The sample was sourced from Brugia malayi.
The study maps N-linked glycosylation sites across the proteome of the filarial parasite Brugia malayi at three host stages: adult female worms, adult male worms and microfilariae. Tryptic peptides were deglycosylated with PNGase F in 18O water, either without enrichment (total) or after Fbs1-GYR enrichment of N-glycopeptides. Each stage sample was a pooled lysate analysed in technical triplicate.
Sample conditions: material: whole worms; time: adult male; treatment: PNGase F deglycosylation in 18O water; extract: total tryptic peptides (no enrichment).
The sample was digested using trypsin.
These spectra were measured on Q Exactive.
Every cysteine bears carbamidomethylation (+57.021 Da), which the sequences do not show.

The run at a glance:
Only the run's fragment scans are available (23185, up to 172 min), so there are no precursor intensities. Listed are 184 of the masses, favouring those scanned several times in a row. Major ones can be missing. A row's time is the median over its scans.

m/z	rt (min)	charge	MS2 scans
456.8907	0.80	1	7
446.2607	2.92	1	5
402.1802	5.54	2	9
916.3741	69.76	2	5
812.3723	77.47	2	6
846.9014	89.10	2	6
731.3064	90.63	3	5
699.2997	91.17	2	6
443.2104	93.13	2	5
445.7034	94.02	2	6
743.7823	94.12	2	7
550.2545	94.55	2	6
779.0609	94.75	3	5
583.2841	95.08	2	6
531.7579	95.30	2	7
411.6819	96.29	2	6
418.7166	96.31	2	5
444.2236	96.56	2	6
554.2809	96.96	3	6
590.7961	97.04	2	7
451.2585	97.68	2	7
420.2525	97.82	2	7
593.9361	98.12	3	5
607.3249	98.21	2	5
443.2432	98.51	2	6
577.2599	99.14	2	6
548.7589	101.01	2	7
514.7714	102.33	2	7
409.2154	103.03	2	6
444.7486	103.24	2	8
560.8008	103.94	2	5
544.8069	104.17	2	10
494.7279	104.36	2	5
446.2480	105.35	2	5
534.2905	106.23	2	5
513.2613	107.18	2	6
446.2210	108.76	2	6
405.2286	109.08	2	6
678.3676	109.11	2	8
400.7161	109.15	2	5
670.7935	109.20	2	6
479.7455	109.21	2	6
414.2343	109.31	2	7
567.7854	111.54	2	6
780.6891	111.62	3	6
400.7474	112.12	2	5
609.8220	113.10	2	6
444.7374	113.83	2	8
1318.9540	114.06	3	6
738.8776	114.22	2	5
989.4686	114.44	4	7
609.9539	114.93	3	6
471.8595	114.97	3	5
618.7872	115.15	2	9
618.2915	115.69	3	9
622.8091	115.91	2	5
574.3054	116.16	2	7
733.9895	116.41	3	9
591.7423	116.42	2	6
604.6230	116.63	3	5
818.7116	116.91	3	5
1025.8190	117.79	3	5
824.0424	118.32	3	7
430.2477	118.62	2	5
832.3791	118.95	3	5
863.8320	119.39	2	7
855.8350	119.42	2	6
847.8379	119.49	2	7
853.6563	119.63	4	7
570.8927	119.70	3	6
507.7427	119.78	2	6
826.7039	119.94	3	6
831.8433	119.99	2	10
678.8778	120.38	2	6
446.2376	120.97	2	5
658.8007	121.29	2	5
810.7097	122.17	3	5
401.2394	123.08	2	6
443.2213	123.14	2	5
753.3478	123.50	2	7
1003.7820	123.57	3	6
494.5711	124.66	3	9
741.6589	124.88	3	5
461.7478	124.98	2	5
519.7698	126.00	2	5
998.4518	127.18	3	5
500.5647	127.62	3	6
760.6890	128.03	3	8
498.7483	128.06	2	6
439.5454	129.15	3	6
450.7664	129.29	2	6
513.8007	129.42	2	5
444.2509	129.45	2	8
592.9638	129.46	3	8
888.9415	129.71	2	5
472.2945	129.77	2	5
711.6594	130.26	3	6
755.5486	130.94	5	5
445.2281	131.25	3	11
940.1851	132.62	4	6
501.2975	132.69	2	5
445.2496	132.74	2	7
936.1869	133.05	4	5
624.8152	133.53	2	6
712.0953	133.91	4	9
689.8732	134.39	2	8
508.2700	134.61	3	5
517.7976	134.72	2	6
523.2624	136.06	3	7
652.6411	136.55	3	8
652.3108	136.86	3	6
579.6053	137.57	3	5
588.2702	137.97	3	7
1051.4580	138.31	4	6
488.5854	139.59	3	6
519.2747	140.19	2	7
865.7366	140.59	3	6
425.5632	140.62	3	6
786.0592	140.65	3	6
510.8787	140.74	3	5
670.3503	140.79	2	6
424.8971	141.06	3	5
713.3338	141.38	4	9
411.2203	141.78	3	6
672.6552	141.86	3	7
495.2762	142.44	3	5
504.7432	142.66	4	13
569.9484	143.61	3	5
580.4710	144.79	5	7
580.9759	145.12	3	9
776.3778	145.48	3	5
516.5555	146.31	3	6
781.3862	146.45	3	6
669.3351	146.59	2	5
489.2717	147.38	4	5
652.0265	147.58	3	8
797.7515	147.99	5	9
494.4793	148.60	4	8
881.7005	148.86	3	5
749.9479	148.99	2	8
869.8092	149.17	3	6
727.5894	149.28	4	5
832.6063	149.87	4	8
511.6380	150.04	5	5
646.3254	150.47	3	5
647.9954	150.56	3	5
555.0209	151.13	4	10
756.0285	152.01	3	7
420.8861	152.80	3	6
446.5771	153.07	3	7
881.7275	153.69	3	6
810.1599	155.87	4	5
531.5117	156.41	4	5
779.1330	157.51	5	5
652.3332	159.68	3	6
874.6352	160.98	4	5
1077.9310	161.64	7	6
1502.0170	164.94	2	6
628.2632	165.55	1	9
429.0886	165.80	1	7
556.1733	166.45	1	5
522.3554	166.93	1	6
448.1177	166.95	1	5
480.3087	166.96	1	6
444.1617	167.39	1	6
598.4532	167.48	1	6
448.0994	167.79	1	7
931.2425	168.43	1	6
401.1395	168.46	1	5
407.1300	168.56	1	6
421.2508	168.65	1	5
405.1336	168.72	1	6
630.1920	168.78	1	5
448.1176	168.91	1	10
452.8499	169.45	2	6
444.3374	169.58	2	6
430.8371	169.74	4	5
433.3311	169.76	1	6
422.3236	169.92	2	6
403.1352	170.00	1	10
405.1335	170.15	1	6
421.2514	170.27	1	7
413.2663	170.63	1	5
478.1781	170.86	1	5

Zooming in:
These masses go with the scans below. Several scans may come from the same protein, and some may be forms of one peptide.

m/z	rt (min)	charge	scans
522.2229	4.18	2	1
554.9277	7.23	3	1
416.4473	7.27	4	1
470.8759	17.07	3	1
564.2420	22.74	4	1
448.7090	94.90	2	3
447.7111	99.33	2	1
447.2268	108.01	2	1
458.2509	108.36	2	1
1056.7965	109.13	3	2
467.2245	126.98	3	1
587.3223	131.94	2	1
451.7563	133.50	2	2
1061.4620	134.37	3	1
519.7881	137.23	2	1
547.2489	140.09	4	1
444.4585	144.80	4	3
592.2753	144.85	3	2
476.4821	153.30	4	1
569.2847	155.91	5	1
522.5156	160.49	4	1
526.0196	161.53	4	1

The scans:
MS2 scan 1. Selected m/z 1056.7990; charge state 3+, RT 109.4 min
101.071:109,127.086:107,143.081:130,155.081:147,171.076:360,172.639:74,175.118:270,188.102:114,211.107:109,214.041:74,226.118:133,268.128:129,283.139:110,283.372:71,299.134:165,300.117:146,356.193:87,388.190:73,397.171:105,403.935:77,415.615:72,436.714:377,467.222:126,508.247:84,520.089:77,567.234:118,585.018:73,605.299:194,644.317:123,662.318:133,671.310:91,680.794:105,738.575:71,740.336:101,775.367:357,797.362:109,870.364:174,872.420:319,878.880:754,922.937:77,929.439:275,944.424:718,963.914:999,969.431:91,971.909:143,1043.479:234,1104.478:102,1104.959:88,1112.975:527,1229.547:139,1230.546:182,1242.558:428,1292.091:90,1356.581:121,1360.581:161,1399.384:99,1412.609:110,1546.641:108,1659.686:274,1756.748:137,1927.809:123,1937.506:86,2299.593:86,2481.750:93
Assignment: ICPSGPQGFP[Oxidation]GQP[Oxidation]GPP[Oxidation]GEMGENGPP[Oxidation]GPP[Oxidation]GYR
Assignment confidence: medium, 70%
From: BMA-COL-104 (Bma-col-104, A0A0J9Y9W5), if the peptide is right
Peak annotations: 175.12 y1; 508.25 y4; 605.30 y5; 662.32 y6; 775.37 y7; 388.19 y7²⁺; 872.42 y8; 436.71 y8²⁺; 929.44 y9; 1043.48 y10; 1229.55 y12; 1360.58 y13; 680.79 y13²⁺; 1546.64 y15; 1659.69 y16; 1756.75 y17; 878.88 y17²⁺; 963.91 y19²⁺; 1112.98 y22²⁺; 740.34 b7; 797.36 b8; 944.42 b9; 1242.56 b12; 1412.61 b14; 870.36 y17-NH3²⁺; 1104.48 y22-NH3²⁺; 127.09 GP-CO internal; 143.08 P[Oxidation]G-CO internal; 155.08 GP internal; 171.08 P[Oxidation]G internal; 211.11 PP[Oxidation] internal; 226.12 PQ internal; 268.13 P[Oxidation]GP internal; 283.14 GPQ internal; 299.13 P[Oxidation]GQ internal; 300.12 P[Oxidation]GE internal; 397.17 PP[Oxidation]GE internal; 467.22 PSGPQ internal; 567.23 P[Oxidation]GPP[Oxidation]GE internal; 101.07 immonium Q; 1230.55 y12 iso1

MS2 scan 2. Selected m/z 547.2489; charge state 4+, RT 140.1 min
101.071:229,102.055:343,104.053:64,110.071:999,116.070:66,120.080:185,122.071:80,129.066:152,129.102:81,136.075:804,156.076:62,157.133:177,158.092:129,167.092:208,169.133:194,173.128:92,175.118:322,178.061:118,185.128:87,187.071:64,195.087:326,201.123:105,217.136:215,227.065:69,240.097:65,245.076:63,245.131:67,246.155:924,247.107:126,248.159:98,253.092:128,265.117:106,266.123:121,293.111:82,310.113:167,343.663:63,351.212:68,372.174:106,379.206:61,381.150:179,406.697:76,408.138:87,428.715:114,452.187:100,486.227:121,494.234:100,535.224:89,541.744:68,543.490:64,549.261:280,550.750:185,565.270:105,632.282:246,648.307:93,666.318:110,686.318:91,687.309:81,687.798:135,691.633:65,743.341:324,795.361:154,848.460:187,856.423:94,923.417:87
Assignment: LAGHDATEQYEDIGHSTDAR
Assignment confidence: high, 99%
From: Cytochrome b5 (A0A7I4KE15)
Peak annotations: 175.12 y1; 246.16 y2; 549.26 y5; 686.32 y6; 343.66 y6²⁺; 743.34 y7; 372.17 y7²⁺; 856.42 y8; 428.72 y8²⁺; 486.23 y9²⁺; 550.75 y10²⁺; 632.28 y11²⁺; 691.63 y19³⁺; 185.13 b2; 379.21 b4; 494.23 b5; 565.27 b6; 666.32 b7; 795.36 b8; 923.42 b9; 158.09 y1-NH3; 541.74 y10-H2O²⁺; 687.31 y12-H2O²⁺; 687.80 y12-NH3²⁺; 648.31 b7-H2O; 157.13 a2; 351.21 a4; 129.07 AG internal; 167.09 GH-CO internal; 187.07 DA internal; 195.09 GH internal; 227.07 ED-H2O internal; 245.08 ED internal; 253.09 HD internal; 265.12 YE-CO internal; 266.12 AGH internal; 293.11 YE internal; 310.11 GHD internal; 381.15 AGHD internal; 408.14 YED internal; 101.07 immonium Q; 102.06 immonium E; 110.07 immonium H; 136.08 immonium Y

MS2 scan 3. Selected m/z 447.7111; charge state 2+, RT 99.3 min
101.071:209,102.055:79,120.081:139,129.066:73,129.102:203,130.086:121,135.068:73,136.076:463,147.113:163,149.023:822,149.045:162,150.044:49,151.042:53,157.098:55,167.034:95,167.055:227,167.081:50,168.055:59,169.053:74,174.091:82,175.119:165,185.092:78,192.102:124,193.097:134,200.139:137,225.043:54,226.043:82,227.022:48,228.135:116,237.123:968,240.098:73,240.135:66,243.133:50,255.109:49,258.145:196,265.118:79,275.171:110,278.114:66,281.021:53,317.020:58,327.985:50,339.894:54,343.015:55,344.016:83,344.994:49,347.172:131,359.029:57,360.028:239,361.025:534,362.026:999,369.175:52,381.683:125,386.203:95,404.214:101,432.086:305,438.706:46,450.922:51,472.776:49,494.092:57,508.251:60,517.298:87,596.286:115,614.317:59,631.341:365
Assignment: not identified

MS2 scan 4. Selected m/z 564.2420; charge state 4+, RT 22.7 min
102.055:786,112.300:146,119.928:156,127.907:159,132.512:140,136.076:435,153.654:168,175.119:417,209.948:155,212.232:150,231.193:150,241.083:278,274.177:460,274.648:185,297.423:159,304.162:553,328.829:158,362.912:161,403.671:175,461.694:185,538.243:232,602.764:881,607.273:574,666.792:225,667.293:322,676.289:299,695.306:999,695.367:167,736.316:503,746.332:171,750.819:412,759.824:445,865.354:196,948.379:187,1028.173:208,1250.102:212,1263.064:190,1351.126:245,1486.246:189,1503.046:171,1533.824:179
Assignment: KGEEYEEGQEDRQEQDER
Assignment confidence: high, 99%
From: Enteropeptidase, putative (Bm7915, A0A4E9FDH0)
Peak annotations: 175.12 y1; 304.16 y2; 676.29 y5; 538.24 y8²⁺; 602.76 y9²⁺; 666.79 y10²⁺; 695.31 y11²⁺; 759.82 y12²⁺; 607.27 b5; 736.32 b6; 865.35 b7; 461.69 b8²⁺; 750.82 y12-H2O²⁺; 102.06 immonium E; 136.08 immonium Y; 667.29 y10²⁺ iso1

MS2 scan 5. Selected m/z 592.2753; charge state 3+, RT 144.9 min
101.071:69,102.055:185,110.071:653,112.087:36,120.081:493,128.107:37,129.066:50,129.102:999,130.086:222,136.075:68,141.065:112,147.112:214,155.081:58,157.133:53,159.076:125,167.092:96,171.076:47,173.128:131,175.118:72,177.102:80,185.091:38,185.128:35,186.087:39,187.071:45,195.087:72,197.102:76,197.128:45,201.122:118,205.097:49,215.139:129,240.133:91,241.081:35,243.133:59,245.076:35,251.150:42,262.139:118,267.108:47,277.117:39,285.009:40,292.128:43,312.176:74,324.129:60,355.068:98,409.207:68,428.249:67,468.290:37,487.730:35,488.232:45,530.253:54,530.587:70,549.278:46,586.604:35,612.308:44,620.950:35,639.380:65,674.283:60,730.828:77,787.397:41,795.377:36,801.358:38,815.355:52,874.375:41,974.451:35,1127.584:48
Assignment: GEKIEEDEGHEIFDK
Assignment confidence: high, 99%
From: Enteropeptidase, putative (Bm7915, A0A4E9FDH0)
Peak annotations: 147.11 y1; 262.14 y2; 409.21 y3; 974.45 y8; 487.73 y8²⁺; 674.28 y11²⁺; 730.83 y12²⁺; 530.25 y13³⁺; 187.07 b2; 428.25 b4; 801.36 b7; 129.10 y1-H2O; 130.09 y1-NH3; 159.08 a2; 586.60 precursor-NH3³⁺; 324.13 EGH internal; 102.06 immonium E; 110.07 immonium H; 120.08 immonium F; 530.59 y13³⁺ iso1

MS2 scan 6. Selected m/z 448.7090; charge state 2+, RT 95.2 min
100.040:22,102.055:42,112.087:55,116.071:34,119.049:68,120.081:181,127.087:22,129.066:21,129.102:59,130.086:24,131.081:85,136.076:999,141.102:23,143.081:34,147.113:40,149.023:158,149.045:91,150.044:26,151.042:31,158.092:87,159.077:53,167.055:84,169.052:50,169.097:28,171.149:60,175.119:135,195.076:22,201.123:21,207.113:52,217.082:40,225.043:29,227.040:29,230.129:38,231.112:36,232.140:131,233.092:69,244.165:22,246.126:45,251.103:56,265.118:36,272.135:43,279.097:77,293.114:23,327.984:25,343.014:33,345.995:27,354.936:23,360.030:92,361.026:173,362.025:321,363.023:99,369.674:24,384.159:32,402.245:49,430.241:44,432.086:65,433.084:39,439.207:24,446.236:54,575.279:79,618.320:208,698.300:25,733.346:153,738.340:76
Assignment: YDSELNR
Assignment confidence: very low, 30%
From: NADH dehydrogenase [ubiquinone] iron-sulfur protein 3, mitochondrial (bma-nuo-2, A0A0J9Y918), if the peptide is right
Peak annotations: 175.12 y1; 402.25 y3; 618.32 y5; 733.35 y6; 279.10 b2; 158.09 y1-NH3; 272.14 y2-NH3; 251.10 a2; 102.06 immonium E; 112.09 immonium R-NH3; 136.08 immonium Y

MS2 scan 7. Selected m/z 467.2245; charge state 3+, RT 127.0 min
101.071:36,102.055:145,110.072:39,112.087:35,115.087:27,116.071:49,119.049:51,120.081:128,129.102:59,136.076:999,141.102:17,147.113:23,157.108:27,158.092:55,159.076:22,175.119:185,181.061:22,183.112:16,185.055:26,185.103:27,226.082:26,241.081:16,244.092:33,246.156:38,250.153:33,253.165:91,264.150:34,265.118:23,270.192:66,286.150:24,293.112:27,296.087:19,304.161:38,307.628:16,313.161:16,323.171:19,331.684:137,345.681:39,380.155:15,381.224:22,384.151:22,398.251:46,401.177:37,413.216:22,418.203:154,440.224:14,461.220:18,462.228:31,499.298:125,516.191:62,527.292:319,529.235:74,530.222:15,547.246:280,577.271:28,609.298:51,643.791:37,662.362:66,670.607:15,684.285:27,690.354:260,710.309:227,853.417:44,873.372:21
Assignment: IRQEYYENER
Assignment confidence: high, 99%
From: Enteropeptidase, putative (Bm7915, A0A4E9FDH0)
Peak annotations: 175.12 y1; 304.16 y2; 418.20 y3; 547.25 y4; 710.31 y5; 873.37 y6; 643.79 y9²⁺; 270.19 b2; 398.25 b3; 527.29 b4; 264.15 b4²⁺; 690.35 b5; 345.68 b5²⁺; 853.42 b6; 157.11 y1-H2O; 158.09 y1-NH3; 286.15 y2-H2O; 401.18 y3-NH3; 529.24 y4-H2O; 530.22 y4-NH3; 265.12 y4-H2O²⁺; 253.17 b2-NH3; 381.22 b3-NH3; 499.30 a4; 662.36 a5; 461.22 precursor-H2O³⁺; 226.08 EN-H2O internal; 244.09 EN internal; 293.11 EY internal; 577.27 RQEY internal; 101.07 immonium Q; 102.06 immonium E; 112.09 immonium R-NH3; 136.08 immonium Y

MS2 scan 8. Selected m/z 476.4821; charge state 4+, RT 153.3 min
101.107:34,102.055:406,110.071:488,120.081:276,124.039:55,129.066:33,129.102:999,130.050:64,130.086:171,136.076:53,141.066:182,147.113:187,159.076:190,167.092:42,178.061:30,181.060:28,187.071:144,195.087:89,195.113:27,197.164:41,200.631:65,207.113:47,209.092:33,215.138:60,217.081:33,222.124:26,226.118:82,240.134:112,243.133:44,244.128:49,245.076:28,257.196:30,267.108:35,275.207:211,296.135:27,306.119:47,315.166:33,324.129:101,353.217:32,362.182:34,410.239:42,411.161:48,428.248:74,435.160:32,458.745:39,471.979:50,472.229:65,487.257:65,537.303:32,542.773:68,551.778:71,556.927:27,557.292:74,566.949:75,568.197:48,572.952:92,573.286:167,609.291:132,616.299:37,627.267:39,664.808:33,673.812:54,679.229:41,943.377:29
Relative to scan 5, this peptide measures about 128.10 Da heavier. Shared peaks include that scan's b2, b4 and y1. Shifted by that mass, divided by the ion's charge: scan 5's y3 to 537.30 (y4 here), y8²⁺ to 551.78 (y9²⁺ here), y13³⁺ to 572.95 (y14³⁺ here).
Assignment: GEKIEEDEGHEIFDKK
Assignment confidence: high, 99%
From: Enteropeptidase, putative (Bm7915, A0A4E9FDH0)
Peak annotations: 147.11 y1; 275.21 y2; 537.30 y4; 458.75 y7²⁺; 487.26 y8²⁺; 551.78 y9²⁺; 609.29 y10²⁺; 673.81 y11²⁺; 572.95 y14³⁺; 187.07 b2; 315.17 b3; 428.25 b4; 557.29 b5; 627.27 b11²⁺; 129.10 y1-H2O; 130.09 y1-NH3; 257.20 y2-H2O; 542.77 y9-H2O²⁺; 664.81 y11-H2O²⁺; 410.24 b4-H2O; 159.08 a2; 471.98 precursor-H2O⁴⁺; 472.23 precursor-NH3⁴⁺; 167.09 GH-CO internal; 195.09 GH internal; 215.14 IE-CO internal; 217.08 ED-CO internal; 243.13 IE internal; 244.13 DK internal; 245.08 ED internal; 267.11 HE internal; 306.12 EGH-H2O internal; 324.13 EGH internal; 101.11 immonium K; 102.06 immonium E; 110.07 immonium H; 120.08 immonium F; 573.29 y14³⁺ iso1

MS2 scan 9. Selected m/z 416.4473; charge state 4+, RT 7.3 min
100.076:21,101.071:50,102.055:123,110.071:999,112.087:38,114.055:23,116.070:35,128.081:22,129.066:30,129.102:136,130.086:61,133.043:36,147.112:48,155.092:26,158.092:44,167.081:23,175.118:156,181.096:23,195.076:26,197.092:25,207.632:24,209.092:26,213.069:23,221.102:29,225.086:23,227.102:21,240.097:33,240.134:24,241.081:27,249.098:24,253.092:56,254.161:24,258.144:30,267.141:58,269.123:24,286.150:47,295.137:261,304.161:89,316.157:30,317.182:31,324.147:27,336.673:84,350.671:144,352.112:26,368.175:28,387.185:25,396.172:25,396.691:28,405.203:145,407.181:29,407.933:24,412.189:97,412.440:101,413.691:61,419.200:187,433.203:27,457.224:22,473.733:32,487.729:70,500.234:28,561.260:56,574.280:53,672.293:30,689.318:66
Assignment: RREEEHHQQEER
Assignment confidence: high, 99%
From: Enteropeptidase, putative (Bm7915, A0A4E9FDH0)
Peak annotations: 175.12 y1; 304.16 y2; 433.20 y3; 561.26 y4; 689.32 y5; 413.69 y6²⁺; 286.15 b4²⁺; 350.67 b5²⁺; 419.20 b6²⁺; 487.73 b7²⁺; 368.18 b8³⁺; 158.09 y1-NH3; 672.29 y5-NH3; 412.19 precursor-NH3⁴⁺; 101.07 immonium Q; 102.06 immonium E; 110.07 immonium H; 112.09 immonium R-NH3; 412.44 precursor-NH3⁴⁺ iso1

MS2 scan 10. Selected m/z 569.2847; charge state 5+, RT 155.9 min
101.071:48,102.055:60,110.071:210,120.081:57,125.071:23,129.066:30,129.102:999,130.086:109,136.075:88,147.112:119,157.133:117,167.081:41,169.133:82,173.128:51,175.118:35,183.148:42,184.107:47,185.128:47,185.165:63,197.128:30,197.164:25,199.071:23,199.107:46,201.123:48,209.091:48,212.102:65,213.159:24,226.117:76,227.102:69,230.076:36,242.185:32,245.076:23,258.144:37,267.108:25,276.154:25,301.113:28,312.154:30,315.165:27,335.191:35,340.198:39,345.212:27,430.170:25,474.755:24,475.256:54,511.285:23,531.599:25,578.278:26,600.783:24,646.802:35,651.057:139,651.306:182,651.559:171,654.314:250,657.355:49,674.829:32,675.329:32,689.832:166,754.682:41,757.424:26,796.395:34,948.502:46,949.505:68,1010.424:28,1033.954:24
Assignment: LKPNKPVDDEDDKPLKDESTNESTK
Assignment confidence: fairly high, 90%
From: Bm6891 (bma-txdc-12.1, A0A0H5SGP0)
Peak annotations: 147.11 y1; 335.19 y3; 578.28 y5; 1010.42 y9; 674.83 y12²⁺; 754.68 y20³⁺; 242.19 b2; 796.40 b14²⁺; 129.10 y1-H2O; 130.09 y1-NH3; 102.06 immonium E; 675.33 y12²⁺ iso1

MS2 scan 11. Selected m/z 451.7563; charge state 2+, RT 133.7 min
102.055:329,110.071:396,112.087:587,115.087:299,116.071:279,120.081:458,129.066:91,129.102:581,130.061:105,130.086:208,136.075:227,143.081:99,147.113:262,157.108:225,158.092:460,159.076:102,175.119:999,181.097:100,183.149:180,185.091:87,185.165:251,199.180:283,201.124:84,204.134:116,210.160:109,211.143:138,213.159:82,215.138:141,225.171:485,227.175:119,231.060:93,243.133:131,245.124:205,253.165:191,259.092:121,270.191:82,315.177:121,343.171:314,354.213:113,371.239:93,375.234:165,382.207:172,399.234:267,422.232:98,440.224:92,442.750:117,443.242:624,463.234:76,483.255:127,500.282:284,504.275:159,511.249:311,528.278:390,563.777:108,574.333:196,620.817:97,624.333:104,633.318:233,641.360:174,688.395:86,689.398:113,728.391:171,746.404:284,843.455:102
Assignment: RLEELSR
Assignment confidence: high, 98%
From: Enteropeptidase, putative (Bm7915, A0A4E9FDH0)
Peak annotations: 175.12 y1; 375.23 y3; 504.28 y4; 633.32 y5; 746.40 y6; 270.19 b2; 399.23 b3; 528.28 b4; 641.36 b5; 728.39 b6; 157.11 y1-H2O; 158.09 y1-NH3; 245.12 y2-NH3; 253.17 b2-NH3; 382.21 b3-NH3; 511.25 b4-NH3; 624.33 b5-NH3; 371.24 a3; 500.28 a4; 442.75 precursor-H2O²⁺; 443.24 precursor-NH3²⁺; 102.06 immonium E; 112.09 immonium R-NH3

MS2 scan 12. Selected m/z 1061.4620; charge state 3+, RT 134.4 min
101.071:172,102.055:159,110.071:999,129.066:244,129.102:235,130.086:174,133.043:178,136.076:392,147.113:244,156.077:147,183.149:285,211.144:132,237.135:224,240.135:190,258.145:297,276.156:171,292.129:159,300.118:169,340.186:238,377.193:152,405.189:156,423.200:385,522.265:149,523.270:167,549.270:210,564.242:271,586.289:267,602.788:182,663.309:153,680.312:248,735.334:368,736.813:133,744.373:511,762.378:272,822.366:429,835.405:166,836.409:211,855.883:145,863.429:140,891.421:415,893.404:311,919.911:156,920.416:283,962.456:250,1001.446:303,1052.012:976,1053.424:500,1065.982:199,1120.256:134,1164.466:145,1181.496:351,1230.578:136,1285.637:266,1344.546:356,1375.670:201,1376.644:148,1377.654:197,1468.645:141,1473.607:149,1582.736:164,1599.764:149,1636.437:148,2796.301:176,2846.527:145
Assignment: ERYDVVEAGTTCSIEQYQCASGECIEK
Assignment confidence: high, 99%
From: Enteropeptidase, putative (Bm7915, A0A4E9FDH0)
Peak annotations: 147.11 y1; 276.16 y2; 549.27 y4; 735.33 y6; 822.37 y7; 893.40 y8; 1053.42 y9; 1181.50 y10; 1344.55 y11; 736.81 y12²⁺; 564.24 b4; 663.31 b5; 762.38 b6; 891.42 b7; 962.46 b8; 1468.65 b13; 855.88 b15²⁺; 919.91 b16²⁺; 1001.45 b17²⁺; 129.10 y1-H2O; 130.09 y1-NH3; 258.15 y2-H2O; 1164.47 y10-NH3; 744.37 b6-H2O; 102.06 a1; 863.43 a7; 129.07 AG internal; 292.13 QY internal; 101.07 immonium Q; 133.04 immonium C(cam); 136.08 immonium Y; 920.42 b16²⁺ iso1

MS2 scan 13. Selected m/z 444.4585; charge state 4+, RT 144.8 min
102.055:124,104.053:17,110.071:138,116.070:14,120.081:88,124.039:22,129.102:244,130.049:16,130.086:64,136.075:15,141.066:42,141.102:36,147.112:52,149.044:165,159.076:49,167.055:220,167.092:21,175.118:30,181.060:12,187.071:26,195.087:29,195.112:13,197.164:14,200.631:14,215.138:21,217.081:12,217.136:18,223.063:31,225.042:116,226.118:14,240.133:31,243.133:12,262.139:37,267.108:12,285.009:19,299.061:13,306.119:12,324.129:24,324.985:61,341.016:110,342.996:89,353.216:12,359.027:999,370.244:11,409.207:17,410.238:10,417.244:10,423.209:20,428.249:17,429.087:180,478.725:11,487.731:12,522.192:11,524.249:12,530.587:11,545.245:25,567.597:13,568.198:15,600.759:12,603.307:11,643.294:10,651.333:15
Same neutral mass as scan 5, in a different charge state and at about the same time. The peaks in common include scan 5's b2, b4, y1, y2, y3 and y8²⁺.
Assignment: GEKIEEDEGHEIFDK
Assignment confidence: high, 99%
From: Enteropeptidase, putative (Bm7915, A0A4E9FDH0)
Peak annotations: 147.11 y1; 262.14 y2; 409.21 y3; 651.33 y5; 423.21 y7²⁺; 487.73 y8²⁺; 545.25 y9²⁺; 187.07 b2; 428.25 b4; 129.10 y1-H2O; 130.09 y1-NH3; 478.73 y8-H2O²⁺; 600.76 y10-H2O²⁺; 410.24 b4-H2O; 159.08 a2; 102.06 immonium E; 110.07 immonium H; 120.08 immonium F

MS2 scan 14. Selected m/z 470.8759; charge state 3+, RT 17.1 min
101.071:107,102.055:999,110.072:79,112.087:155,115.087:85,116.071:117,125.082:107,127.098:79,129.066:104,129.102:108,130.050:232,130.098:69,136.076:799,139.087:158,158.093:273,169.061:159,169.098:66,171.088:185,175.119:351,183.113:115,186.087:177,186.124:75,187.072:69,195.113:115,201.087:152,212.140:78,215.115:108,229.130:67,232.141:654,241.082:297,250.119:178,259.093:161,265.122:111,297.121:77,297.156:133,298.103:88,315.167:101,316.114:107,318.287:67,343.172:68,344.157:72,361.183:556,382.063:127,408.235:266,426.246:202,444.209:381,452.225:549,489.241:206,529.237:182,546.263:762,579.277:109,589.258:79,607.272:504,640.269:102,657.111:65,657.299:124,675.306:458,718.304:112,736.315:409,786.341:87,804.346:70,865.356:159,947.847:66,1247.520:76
Assignment: KGEEYEEGQEGR
Assignment confidence: high, 99%
From: a variant or close relative of Enteropeptidase, putative (Bm7915, A0A4E9FDH0)
Peak annotations: 175.12 y1; 232.14 y2; 361.18 y3; 489.24 y4; 546.26 y5; 675.31 y6; 804.35 y7; 186.12 b2; 315.17 b3; 444.21 b4; 607.27 b5; 736.32 b6; 865.36 b7; 158.09 y1-NH3; 215.12 y2-NH3; 343.17 y3-H2O; 344.16 y3-NH3; 529.24 y5-NH3; 265.12 y5-NH3²⁺; 657.30 y6-H2O; 786.34 y7-H2O; 169.10 b2-NH3; 297.16 b3-H2O; 589.26 b5-H2O; 718.30 b6-H2O; 579.28 a5; 169.06 GE-H2O internal; 186.09 GQ internal; 187.07 GE internal; 241.08 EE-H2O internal; 259.09 EE internal; 298.10 GEE-H2O internal; 316.11 GEE internal; 101.07 immonium Q; 102.06 immonium E; 112.09 immonium R-NH3; 136.08 immonium Y

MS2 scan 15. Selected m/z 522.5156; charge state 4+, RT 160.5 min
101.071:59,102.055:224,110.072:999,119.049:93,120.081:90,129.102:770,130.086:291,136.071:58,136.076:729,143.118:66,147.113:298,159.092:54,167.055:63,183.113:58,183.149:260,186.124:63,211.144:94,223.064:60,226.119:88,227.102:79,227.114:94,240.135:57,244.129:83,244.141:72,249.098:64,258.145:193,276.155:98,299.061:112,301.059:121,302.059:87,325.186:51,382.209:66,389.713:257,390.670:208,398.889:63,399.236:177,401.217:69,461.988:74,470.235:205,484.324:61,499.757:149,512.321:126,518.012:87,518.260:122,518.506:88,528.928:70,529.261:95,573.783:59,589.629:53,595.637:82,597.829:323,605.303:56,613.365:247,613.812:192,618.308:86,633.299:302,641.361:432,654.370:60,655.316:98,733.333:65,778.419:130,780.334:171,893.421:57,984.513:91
Assignment: RLELEHYGLDKDN[Deamidated]QVEK
Assignment confidence: fairly high, 85%
Other contenders: RLELEHYGLDKDNQ[Deamidated]VEK, very low, 10%
From: Enteropeptidase, putative (Bm7915, A0A4E9FDH0)
Peak annotations, assuming the first: 147.11 y1; 276.16 y2; 618.31 y5; 733.33 y6; 573.78 y10²⁺; 655.32 y11²⁺; 399.24 b3; 512.32 b4; 641.36 b5; 778.42 b6; 389.71 b6²⁺; 499.76 b8²⁺; 613.81 b10²⁺; 528.93 b13³⁺; 129.10 y1-H2O; 130.09 y1-NH3; 258.15 y2-H2O; 382.21 b3-NH3; 605.30 b10-NH3²⁺; 484.32 a4; 613.37 a5; 518.01 precursor-H2O⁴⁺; 518.26 precursor-NH3⁴⁺; 244.13 DK internal; 101.07 immonium Q; 102.06 immonium E; 110.07 immonium H; 136.08 immonium Y; 518.51 precursor-NH3⁴⁺ iso1; 529.26 b13³⁺ iso1

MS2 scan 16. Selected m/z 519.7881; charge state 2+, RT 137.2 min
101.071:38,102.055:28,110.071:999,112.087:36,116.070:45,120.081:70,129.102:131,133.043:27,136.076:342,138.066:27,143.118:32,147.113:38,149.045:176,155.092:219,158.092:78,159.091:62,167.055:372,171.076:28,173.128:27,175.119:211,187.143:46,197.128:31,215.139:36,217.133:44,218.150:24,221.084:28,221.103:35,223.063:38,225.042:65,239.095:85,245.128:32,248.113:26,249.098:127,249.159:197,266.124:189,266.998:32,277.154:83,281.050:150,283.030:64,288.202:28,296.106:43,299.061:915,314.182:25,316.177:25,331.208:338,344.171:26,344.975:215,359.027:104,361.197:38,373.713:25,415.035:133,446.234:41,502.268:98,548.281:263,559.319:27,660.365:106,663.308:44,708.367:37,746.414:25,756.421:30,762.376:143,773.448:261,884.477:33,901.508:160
Assignment: HQLTIDGVR
Assignment confidence: high, 99%
From: Enteropeptidase, putative (Bm7915, A0A4E9FDH0)
Peak annotations: 175.12 y1; 331.21 y3; 446.23 y4; 559.32 y5; 660.37 y6; 773.45 y7; 901.51 y8; 266.12 b2; 708.37 b6; 158.09 y1-NH3; 314.18 y3-NH3; 756.42 y7-NH3; 884.48 y8-NH3; 248.11 b2-H2O; 249.10 b2-NH3; 361.20 b3-H2O; 101.07 immonium Q; 110.07 immonium H; 112.09 immonium R-NH3

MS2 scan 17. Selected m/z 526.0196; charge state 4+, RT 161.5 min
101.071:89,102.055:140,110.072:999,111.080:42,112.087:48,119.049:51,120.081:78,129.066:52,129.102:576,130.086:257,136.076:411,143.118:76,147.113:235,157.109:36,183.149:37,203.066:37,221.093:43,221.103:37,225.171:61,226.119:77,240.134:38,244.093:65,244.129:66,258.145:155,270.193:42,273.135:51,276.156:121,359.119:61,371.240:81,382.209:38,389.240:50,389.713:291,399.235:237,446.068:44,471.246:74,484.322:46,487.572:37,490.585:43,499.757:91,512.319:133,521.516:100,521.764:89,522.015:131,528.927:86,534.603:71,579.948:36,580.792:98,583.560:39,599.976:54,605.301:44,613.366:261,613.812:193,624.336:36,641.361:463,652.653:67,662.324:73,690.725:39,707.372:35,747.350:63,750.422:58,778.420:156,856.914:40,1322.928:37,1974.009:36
Assignment: RLELEHYGLDKDN[Deamidated]QIEK
Assignment confidence: medium, 80%
Other contenders: RLELEHYGLDKDNQ[Deamidated]IEK, very low, 15%
From: a variant or close relative of Enteropeptidase, putative (Bm7915, A0A4E9FDH0)
Peak annotations, assuming the first: 147.11 y1; 276.16 y2; 389.24 y3; 747.35 y6; 580.79 y10²⁺; 662.32 y11²⁺; 487.57 y12³⁺; 270.19 b2; 399.24 b3; 512.32 b4; 641.36 b5; 778.42 b6; 389.71 b6²⁺; 471.25 b7²⁺; 499.76 b8²⁺; 613.81 b10²⁺; 490.59 b12³⁺; 528.93 b13³⁺; 856.91 b14²⁺; 129.10 y1-H2O; 130.09 y1-NH3; 258.15 y2-H2O; 382.21 b3-NH3; 624.34 b5-NH3; 605.30 b10-NH3²⁺; 371.24 a3; 484.32 a4; 613.37 a5; 750.42 a6; 521.52 precursor-H2O⁴⁺; 521.76 precursor-NH3⁴⁺; 221.09 YG internal; 244.09 N[Deamidated]Q internal; 244.13 DK internal; 359.12 DN[Deamidated]Q internal; 101.07 immonium Q; 102.06 immonium E; 110.07 immonium H; 112.09 immonium R-NH3; 136.08 immonium Y; 522.02 precursor-NH3⁴⁺ iso1

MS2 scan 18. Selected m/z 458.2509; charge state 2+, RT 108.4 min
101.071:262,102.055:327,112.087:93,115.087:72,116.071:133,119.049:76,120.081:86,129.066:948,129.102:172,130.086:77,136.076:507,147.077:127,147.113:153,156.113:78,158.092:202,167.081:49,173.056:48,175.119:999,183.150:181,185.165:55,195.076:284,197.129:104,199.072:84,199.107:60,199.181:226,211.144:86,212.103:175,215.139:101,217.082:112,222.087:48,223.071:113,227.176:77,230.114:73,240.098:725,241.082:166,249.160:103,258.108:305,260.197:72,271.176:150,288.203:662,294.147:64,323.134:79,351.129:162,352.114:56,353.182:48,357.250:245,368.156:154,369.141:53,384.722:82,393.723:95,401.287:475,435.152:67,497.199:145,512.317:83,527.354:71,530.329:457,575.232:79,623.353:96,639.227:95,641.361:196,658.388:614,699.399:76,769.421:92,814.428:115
Assignment: EQQEILR
Assignment confidence: fairly high, 90%
From: Enteropeptidase, putative (Bm7915, A0A4E9FDH0)
Peak annotations: 175.12 y1; 288.20 y2; 401.29 y3; 530.33 y4; 658.39 y5; 393.72 y6²⁺; 258.11 b2; 158.09 y1-NH3; 271.18 y2-NH3; 512.32 y4-H2O; 641.36 y5-NH3; 769.42 y6-NH3; 384.72 y6-H2O²⁺; 240.10 b2-H2O; 241.08 b2-NH3; 368.16 b3-H2O; 369.14 b3-NH3; 497.20 b4-H2O; 102.06 a1; 230.11 a2; 199.18 IL-CO internal; 227.18 IL internal; 101.07 immonium Q; 112.09 immonium R-NH3
Likely co-fragmented peptide: TDGDGIPLK, 2+, precursor 458.24. Ions: 147.11 y1; 217.08 b2; 260.20 y2; 357.25 y3; 527.35 y5; 699.40 y7; 814.43 y8

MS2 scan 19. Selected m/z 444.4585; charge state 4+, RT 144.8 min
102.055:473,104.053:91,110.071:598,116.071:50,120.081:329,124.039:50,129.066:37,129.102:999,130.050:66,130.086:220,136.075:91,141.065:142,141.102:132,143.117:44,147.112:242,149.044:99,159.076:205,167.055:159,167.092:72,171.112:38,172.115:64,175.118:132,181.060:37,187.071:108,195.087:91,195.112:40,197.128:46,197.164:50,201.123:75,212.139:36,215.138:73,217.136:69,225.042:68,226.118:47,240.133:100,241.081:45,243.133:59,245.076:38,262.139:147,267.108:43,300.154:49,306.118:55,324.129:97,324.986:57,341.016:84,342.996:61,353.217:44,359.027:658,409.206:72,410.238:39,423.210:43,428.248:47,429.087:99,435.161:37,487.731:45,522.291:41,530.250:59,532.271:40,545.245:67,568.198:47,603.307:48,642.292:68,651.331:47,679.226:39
The same precursor as scan 13 and at about the same time. The peaks in common include that scan's b4, y1, y2, y3, y5, y7²⁺, y8²⁺ and y9²⁺.
Assignment: GEKIEEDEGHEIFDK
Assignment confidence: high, 99%
From: Enteropeptidase, putative (Bm7915, A0A4E9FDH0)
Peak annotations: 147.11 y1; 262.14 y2; 409.21 y3; 522.29 y4; 651.33 y5; 423.21 y7²⁺; 487.73 y8²⁺; 545.25 y9²⁺; 530.25 y13³⁺; 187.07 b2; 428.25 b4; 129.10 y1-H2O; 130.09 y1-NH3; 410.24 b4-H2O; 159.08 a2; 306.12 EGH-H2O internal; 324.13 EGH internal; 102.06 immonium E; 110.07 immonium H; 120.08 immonium F

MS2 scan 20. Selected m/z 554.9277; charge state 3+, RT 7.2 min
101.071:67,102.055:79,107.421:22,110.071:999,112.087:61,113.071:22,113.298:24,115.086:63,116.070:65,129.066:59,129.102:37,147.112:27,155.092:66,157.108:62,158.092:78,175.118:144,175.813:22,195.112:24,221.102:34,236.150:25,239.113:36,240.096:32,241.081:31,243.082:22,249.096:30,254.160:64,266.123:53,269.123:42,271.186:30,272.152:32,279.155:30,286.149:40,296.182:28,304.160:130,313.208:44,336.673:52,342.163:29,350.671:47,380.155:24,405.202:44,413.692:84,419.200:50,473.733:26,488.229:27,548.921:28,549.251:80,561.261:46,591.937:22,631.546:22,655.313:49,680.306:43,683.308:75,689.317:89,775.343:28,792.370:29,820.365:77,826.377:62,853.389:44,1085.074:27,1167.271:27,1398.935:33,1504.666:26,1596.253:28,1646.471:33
The same neutral mass as scan 9, in a different charge state and at about the same time. The peaks in common include that scan's b4²⁺, b5²⁺, b6²⁺, y1, y2, y4, y5 and y6²⁺.
Assignment: RREEEHHQQEER
Assignment confidence: high, 99%
From: Enteropeptidase, putative (Bm7915, A0A4E9FDH0)
Peak annotations: 175.12 y1; 304.16 y2; 561.26 y4; 689.32 y5; 826.38 y6; 413.69 y6²⁺; 313.21 b2; 157.11 b2²⁺; 286.15 b4²⁺; 350.67 b5²⁺; 419.20 b6²⁺; 680.31 b10²⁺; 158.09 y1-NH3; 296.18 b2-NH3; 683.31 b5-NH3; 820.37 b6-NH3; 548.92 precursor-H2O³⁺; 549.25 precursor-NH3³⁺; 266.12 HQ internal; 101.07 immonium Q; 102.06 immonium E; 110.07 immonium H; 112.09 immonium R-NH3

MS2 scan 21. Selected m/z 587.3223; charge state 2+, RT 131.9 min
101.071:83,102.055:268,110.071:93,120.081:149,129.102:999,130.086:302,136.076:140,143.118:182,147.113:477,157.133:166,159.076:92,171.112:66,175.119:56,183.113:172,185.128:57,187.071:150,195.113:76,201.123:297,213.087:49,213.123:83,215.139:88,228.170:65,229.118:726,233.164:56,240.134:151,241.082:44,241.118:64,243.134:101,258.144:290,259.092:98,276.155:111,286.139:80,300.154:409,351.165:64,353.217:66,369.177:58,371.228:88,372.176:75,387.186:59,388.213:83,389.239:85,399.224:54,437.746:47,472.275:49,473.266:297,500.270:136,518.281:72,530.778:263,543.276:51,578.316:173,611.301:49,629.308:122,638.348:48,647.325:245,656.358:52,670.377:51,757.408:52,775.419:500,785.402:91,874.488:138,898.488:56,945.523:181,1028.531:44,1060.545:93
Assignment: LDAVKEELEK
Assignment confidence: high, 99%
From: Bm2004 (Bm2004, A0A0H5SPE4)
Peak annotations: 147.11 y1; 276.16 y2; 389.24 y3; 518.28 y4; 647.33 y5; 775.42 y6; 388.21 y6²⁺; 874.49 y7; 437.75 y7²⁺; 945.52 y8; 473.27 y8²⁺; 1060.55 y9; 530.78 y9²⁺; 229.12 b2; 300.15 b3; 399.22 b4; 656.36 b6; 785.40 b7; 898.49 b8; 129.10 y1-H2O; 130.09 y1-NH3; 258.14 y2-H2O; 371.23 y3-H2O; 500.27 y4-H2O; 629.31 y5-H2O; 757.41 y6-H2O; 638.35 b6-H2O; 201.12 a2; 578.32 precursor-H2O²⁺; 143.12 AV-CO internal; 159.08 DA-CO internal; 171.11 AV internal; 187.07 DA internal; 215.14 EL-CO internal; 228.17 VK internal; 241.08 EE-H2O internal; 243.13 EL internal; 259.09 EE internal; 286.14 DAV internal; 369.18 KEE-H2O internal; 372.18 EEL internal; 387.19 KEE internal; 102.06 immonium E

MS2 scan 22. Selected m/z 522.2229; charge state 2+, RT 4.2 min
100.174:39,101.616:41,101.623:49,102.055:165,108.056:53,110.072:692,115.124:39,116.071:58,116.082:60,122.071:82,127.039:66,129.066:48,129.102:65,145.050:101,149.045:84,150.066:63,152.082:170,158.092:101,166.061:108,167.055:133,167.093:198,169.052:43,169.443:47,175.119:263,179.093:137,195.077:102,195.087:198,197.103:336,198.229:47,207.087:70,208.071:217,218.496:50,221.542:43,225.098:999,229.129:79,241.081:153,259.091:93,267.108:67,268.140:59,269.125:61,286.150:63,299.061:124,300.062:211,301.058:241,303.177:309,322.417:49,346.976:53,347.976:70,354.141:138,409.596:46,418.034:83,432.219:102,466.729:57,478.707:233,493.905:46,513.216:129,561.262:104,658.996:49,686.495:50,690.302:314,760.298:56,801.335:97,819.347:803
Assignment: SHEEEEQR
Assignment confidence: high, 99%
From: Enteropeptidase, putative (Bm7915, A0A4E9FDH0)
Peak annotations: 175.12 y1; 303.18 y2; 432.22 y3; 561.26 y4; 690.30 y5; 819.35 y6; 478.71 y7²⁺; 225.10 b2; 354.14 b3; 158.09 y1-NH3; 286.15 y2-NH3; 801.34 y6-H2O; 207.09 b2-H2O; 197.10 a2; 513.22 precursor-H2O²⁺; 241.08 EE-H2O internal; 259.09 EE internal; 267.11 HE internal; 102.06 immonium E; 110.07 immonium H

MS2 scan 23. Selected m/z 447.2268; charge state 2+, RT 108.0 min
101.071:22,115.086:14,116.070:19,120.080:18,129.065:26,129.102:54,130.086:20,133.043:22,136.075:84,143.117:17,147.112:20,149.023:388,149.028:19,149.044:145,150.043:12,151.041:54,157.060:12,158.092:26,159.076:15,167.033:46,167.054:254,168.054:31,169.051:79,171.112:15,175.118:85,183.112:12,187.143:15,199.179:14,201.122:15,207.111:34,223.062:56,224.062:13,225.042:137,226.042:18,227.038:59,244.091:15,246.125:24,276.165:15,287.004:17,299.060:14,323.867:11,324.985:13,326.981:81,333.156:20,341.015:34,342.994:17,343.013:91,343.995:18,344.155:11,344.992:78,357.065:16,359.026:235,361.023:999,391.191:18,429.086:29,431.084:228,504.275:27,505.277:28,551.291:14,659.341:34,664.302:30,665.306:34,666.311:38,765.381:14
Assignment: AGVDQFTR
Assignment confidence: fairly high, 90%
From: Bm5221 (Bm5221, A0A0H5S023)
Peak annotations: 175.12 y1; 276.17 y2; 551.29 y4; 666.31 y5; 765.38 y6; 129.07 b2; 158.09 y1-NH3; 101.07 a2; 120.08 immonium F

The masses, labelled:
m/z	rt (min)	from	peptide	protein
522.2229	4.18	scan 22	SHEEEEQR	Enteropeptidase, putative (A0A4E9FDH0)
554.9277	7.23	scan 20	RREEEHHQQEER	Enteropeptidase, putative (A0A4E9FDH0)
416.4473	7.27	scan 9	RREEEHHQQEER	Enteropeptidase, putative (A0A4E9FDH0)
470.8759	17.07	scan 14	KGEEYEEGQEGR	a variant or close relative of Enteropeptidase, putative (A0A4E9FDH0)
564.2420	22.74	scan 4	KGEEYEEGQEDRQEQDER	Enteropeptidase, putative (A0A4E9FDH0)
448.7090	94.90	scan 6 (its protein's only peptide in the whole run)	YDSELNR (only a guess)	bma-nuo-2, if the peptide is right (rests on one peptide)
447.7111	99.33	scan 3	not assigned	-
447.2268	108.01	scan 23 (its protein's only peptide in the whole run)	AGVDQFTR	Bm5221 (A0A0H5S023) (rests on one peptide)
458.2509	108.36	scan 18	EQQEILR	Enteropeptidase, putative (A0A4E9FDH0)
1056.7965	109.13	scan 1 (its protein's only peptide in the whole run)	ICPSGPQGFP[Oxidation]GQP[Oxidation]GPP[Oxidation]GEMGENGPP[Oxidation]GPP[Oxidation]GYR (uncertain)	Bma-col-104, if the peptide is right (rests on one peptide)
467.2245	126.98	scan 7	IRQEYYENER	Enteropeptidase, putative (A0A4E9FDH0)
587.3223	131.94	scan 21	LDAVKEELEK	Bm2004 (A0A0H5SPE4)
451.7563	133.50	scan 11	RLEELSR	Enteropeptidase, putative (A0A4E9FDH0)
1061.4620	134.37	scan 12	ERYDVVEAGTTCSIEQYQCASGECIEK	Enteropeptidase, putative (A0A4E9FDH0)
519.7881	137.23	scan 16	HQLTIDGVR	Enteropeptidase, putative (A0A4E9FDH0)
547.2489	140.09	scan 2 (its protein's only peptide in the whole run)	LAGHDATEQYEDIGHSTDAR	Cytochrome b5 (A0A7I4KE15) (rests on one peptide)
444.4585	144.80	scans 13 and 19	GEKIEEDEGHEIFDK	Enteropeptidase, putative (A0A4E9FDH0)
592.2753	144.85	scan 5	GEKIEEDEGHEIFDK	Enteropeptidase, putative (A0A4E9FDH0)
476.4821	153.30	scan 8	GEKIEEDEGHEIFDKK	Enteropeptidase, putative (A0A4E9FDH0)
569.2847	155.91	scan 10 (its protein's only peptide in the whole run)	LKPNKPVDDEDDKPLKDESTNESTK	bma-txdc-12.1 (rests on one peptide)
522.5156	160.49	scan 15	RLELEHYGLDKDN[Deamidated]QVEK (site uncertain)	Enteropeptidase, putative (A0A4E9FDH0)
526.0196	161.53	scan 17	RLELEHYGLDKDN[Deamidated]QIEK (site uncertain)	a variant or close relative of Enteropeptidase, putative (A0A4E9FDH0)

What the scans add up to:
- Scans 4, 5, 7, 8, 9, 11, 12, 13, 14, 15, 16, 17, 18, 19, 20 and 22: 13 peptides of Enteropeptidase, putative (Bm7915, A0A4E9FDH0) or of its close relatives.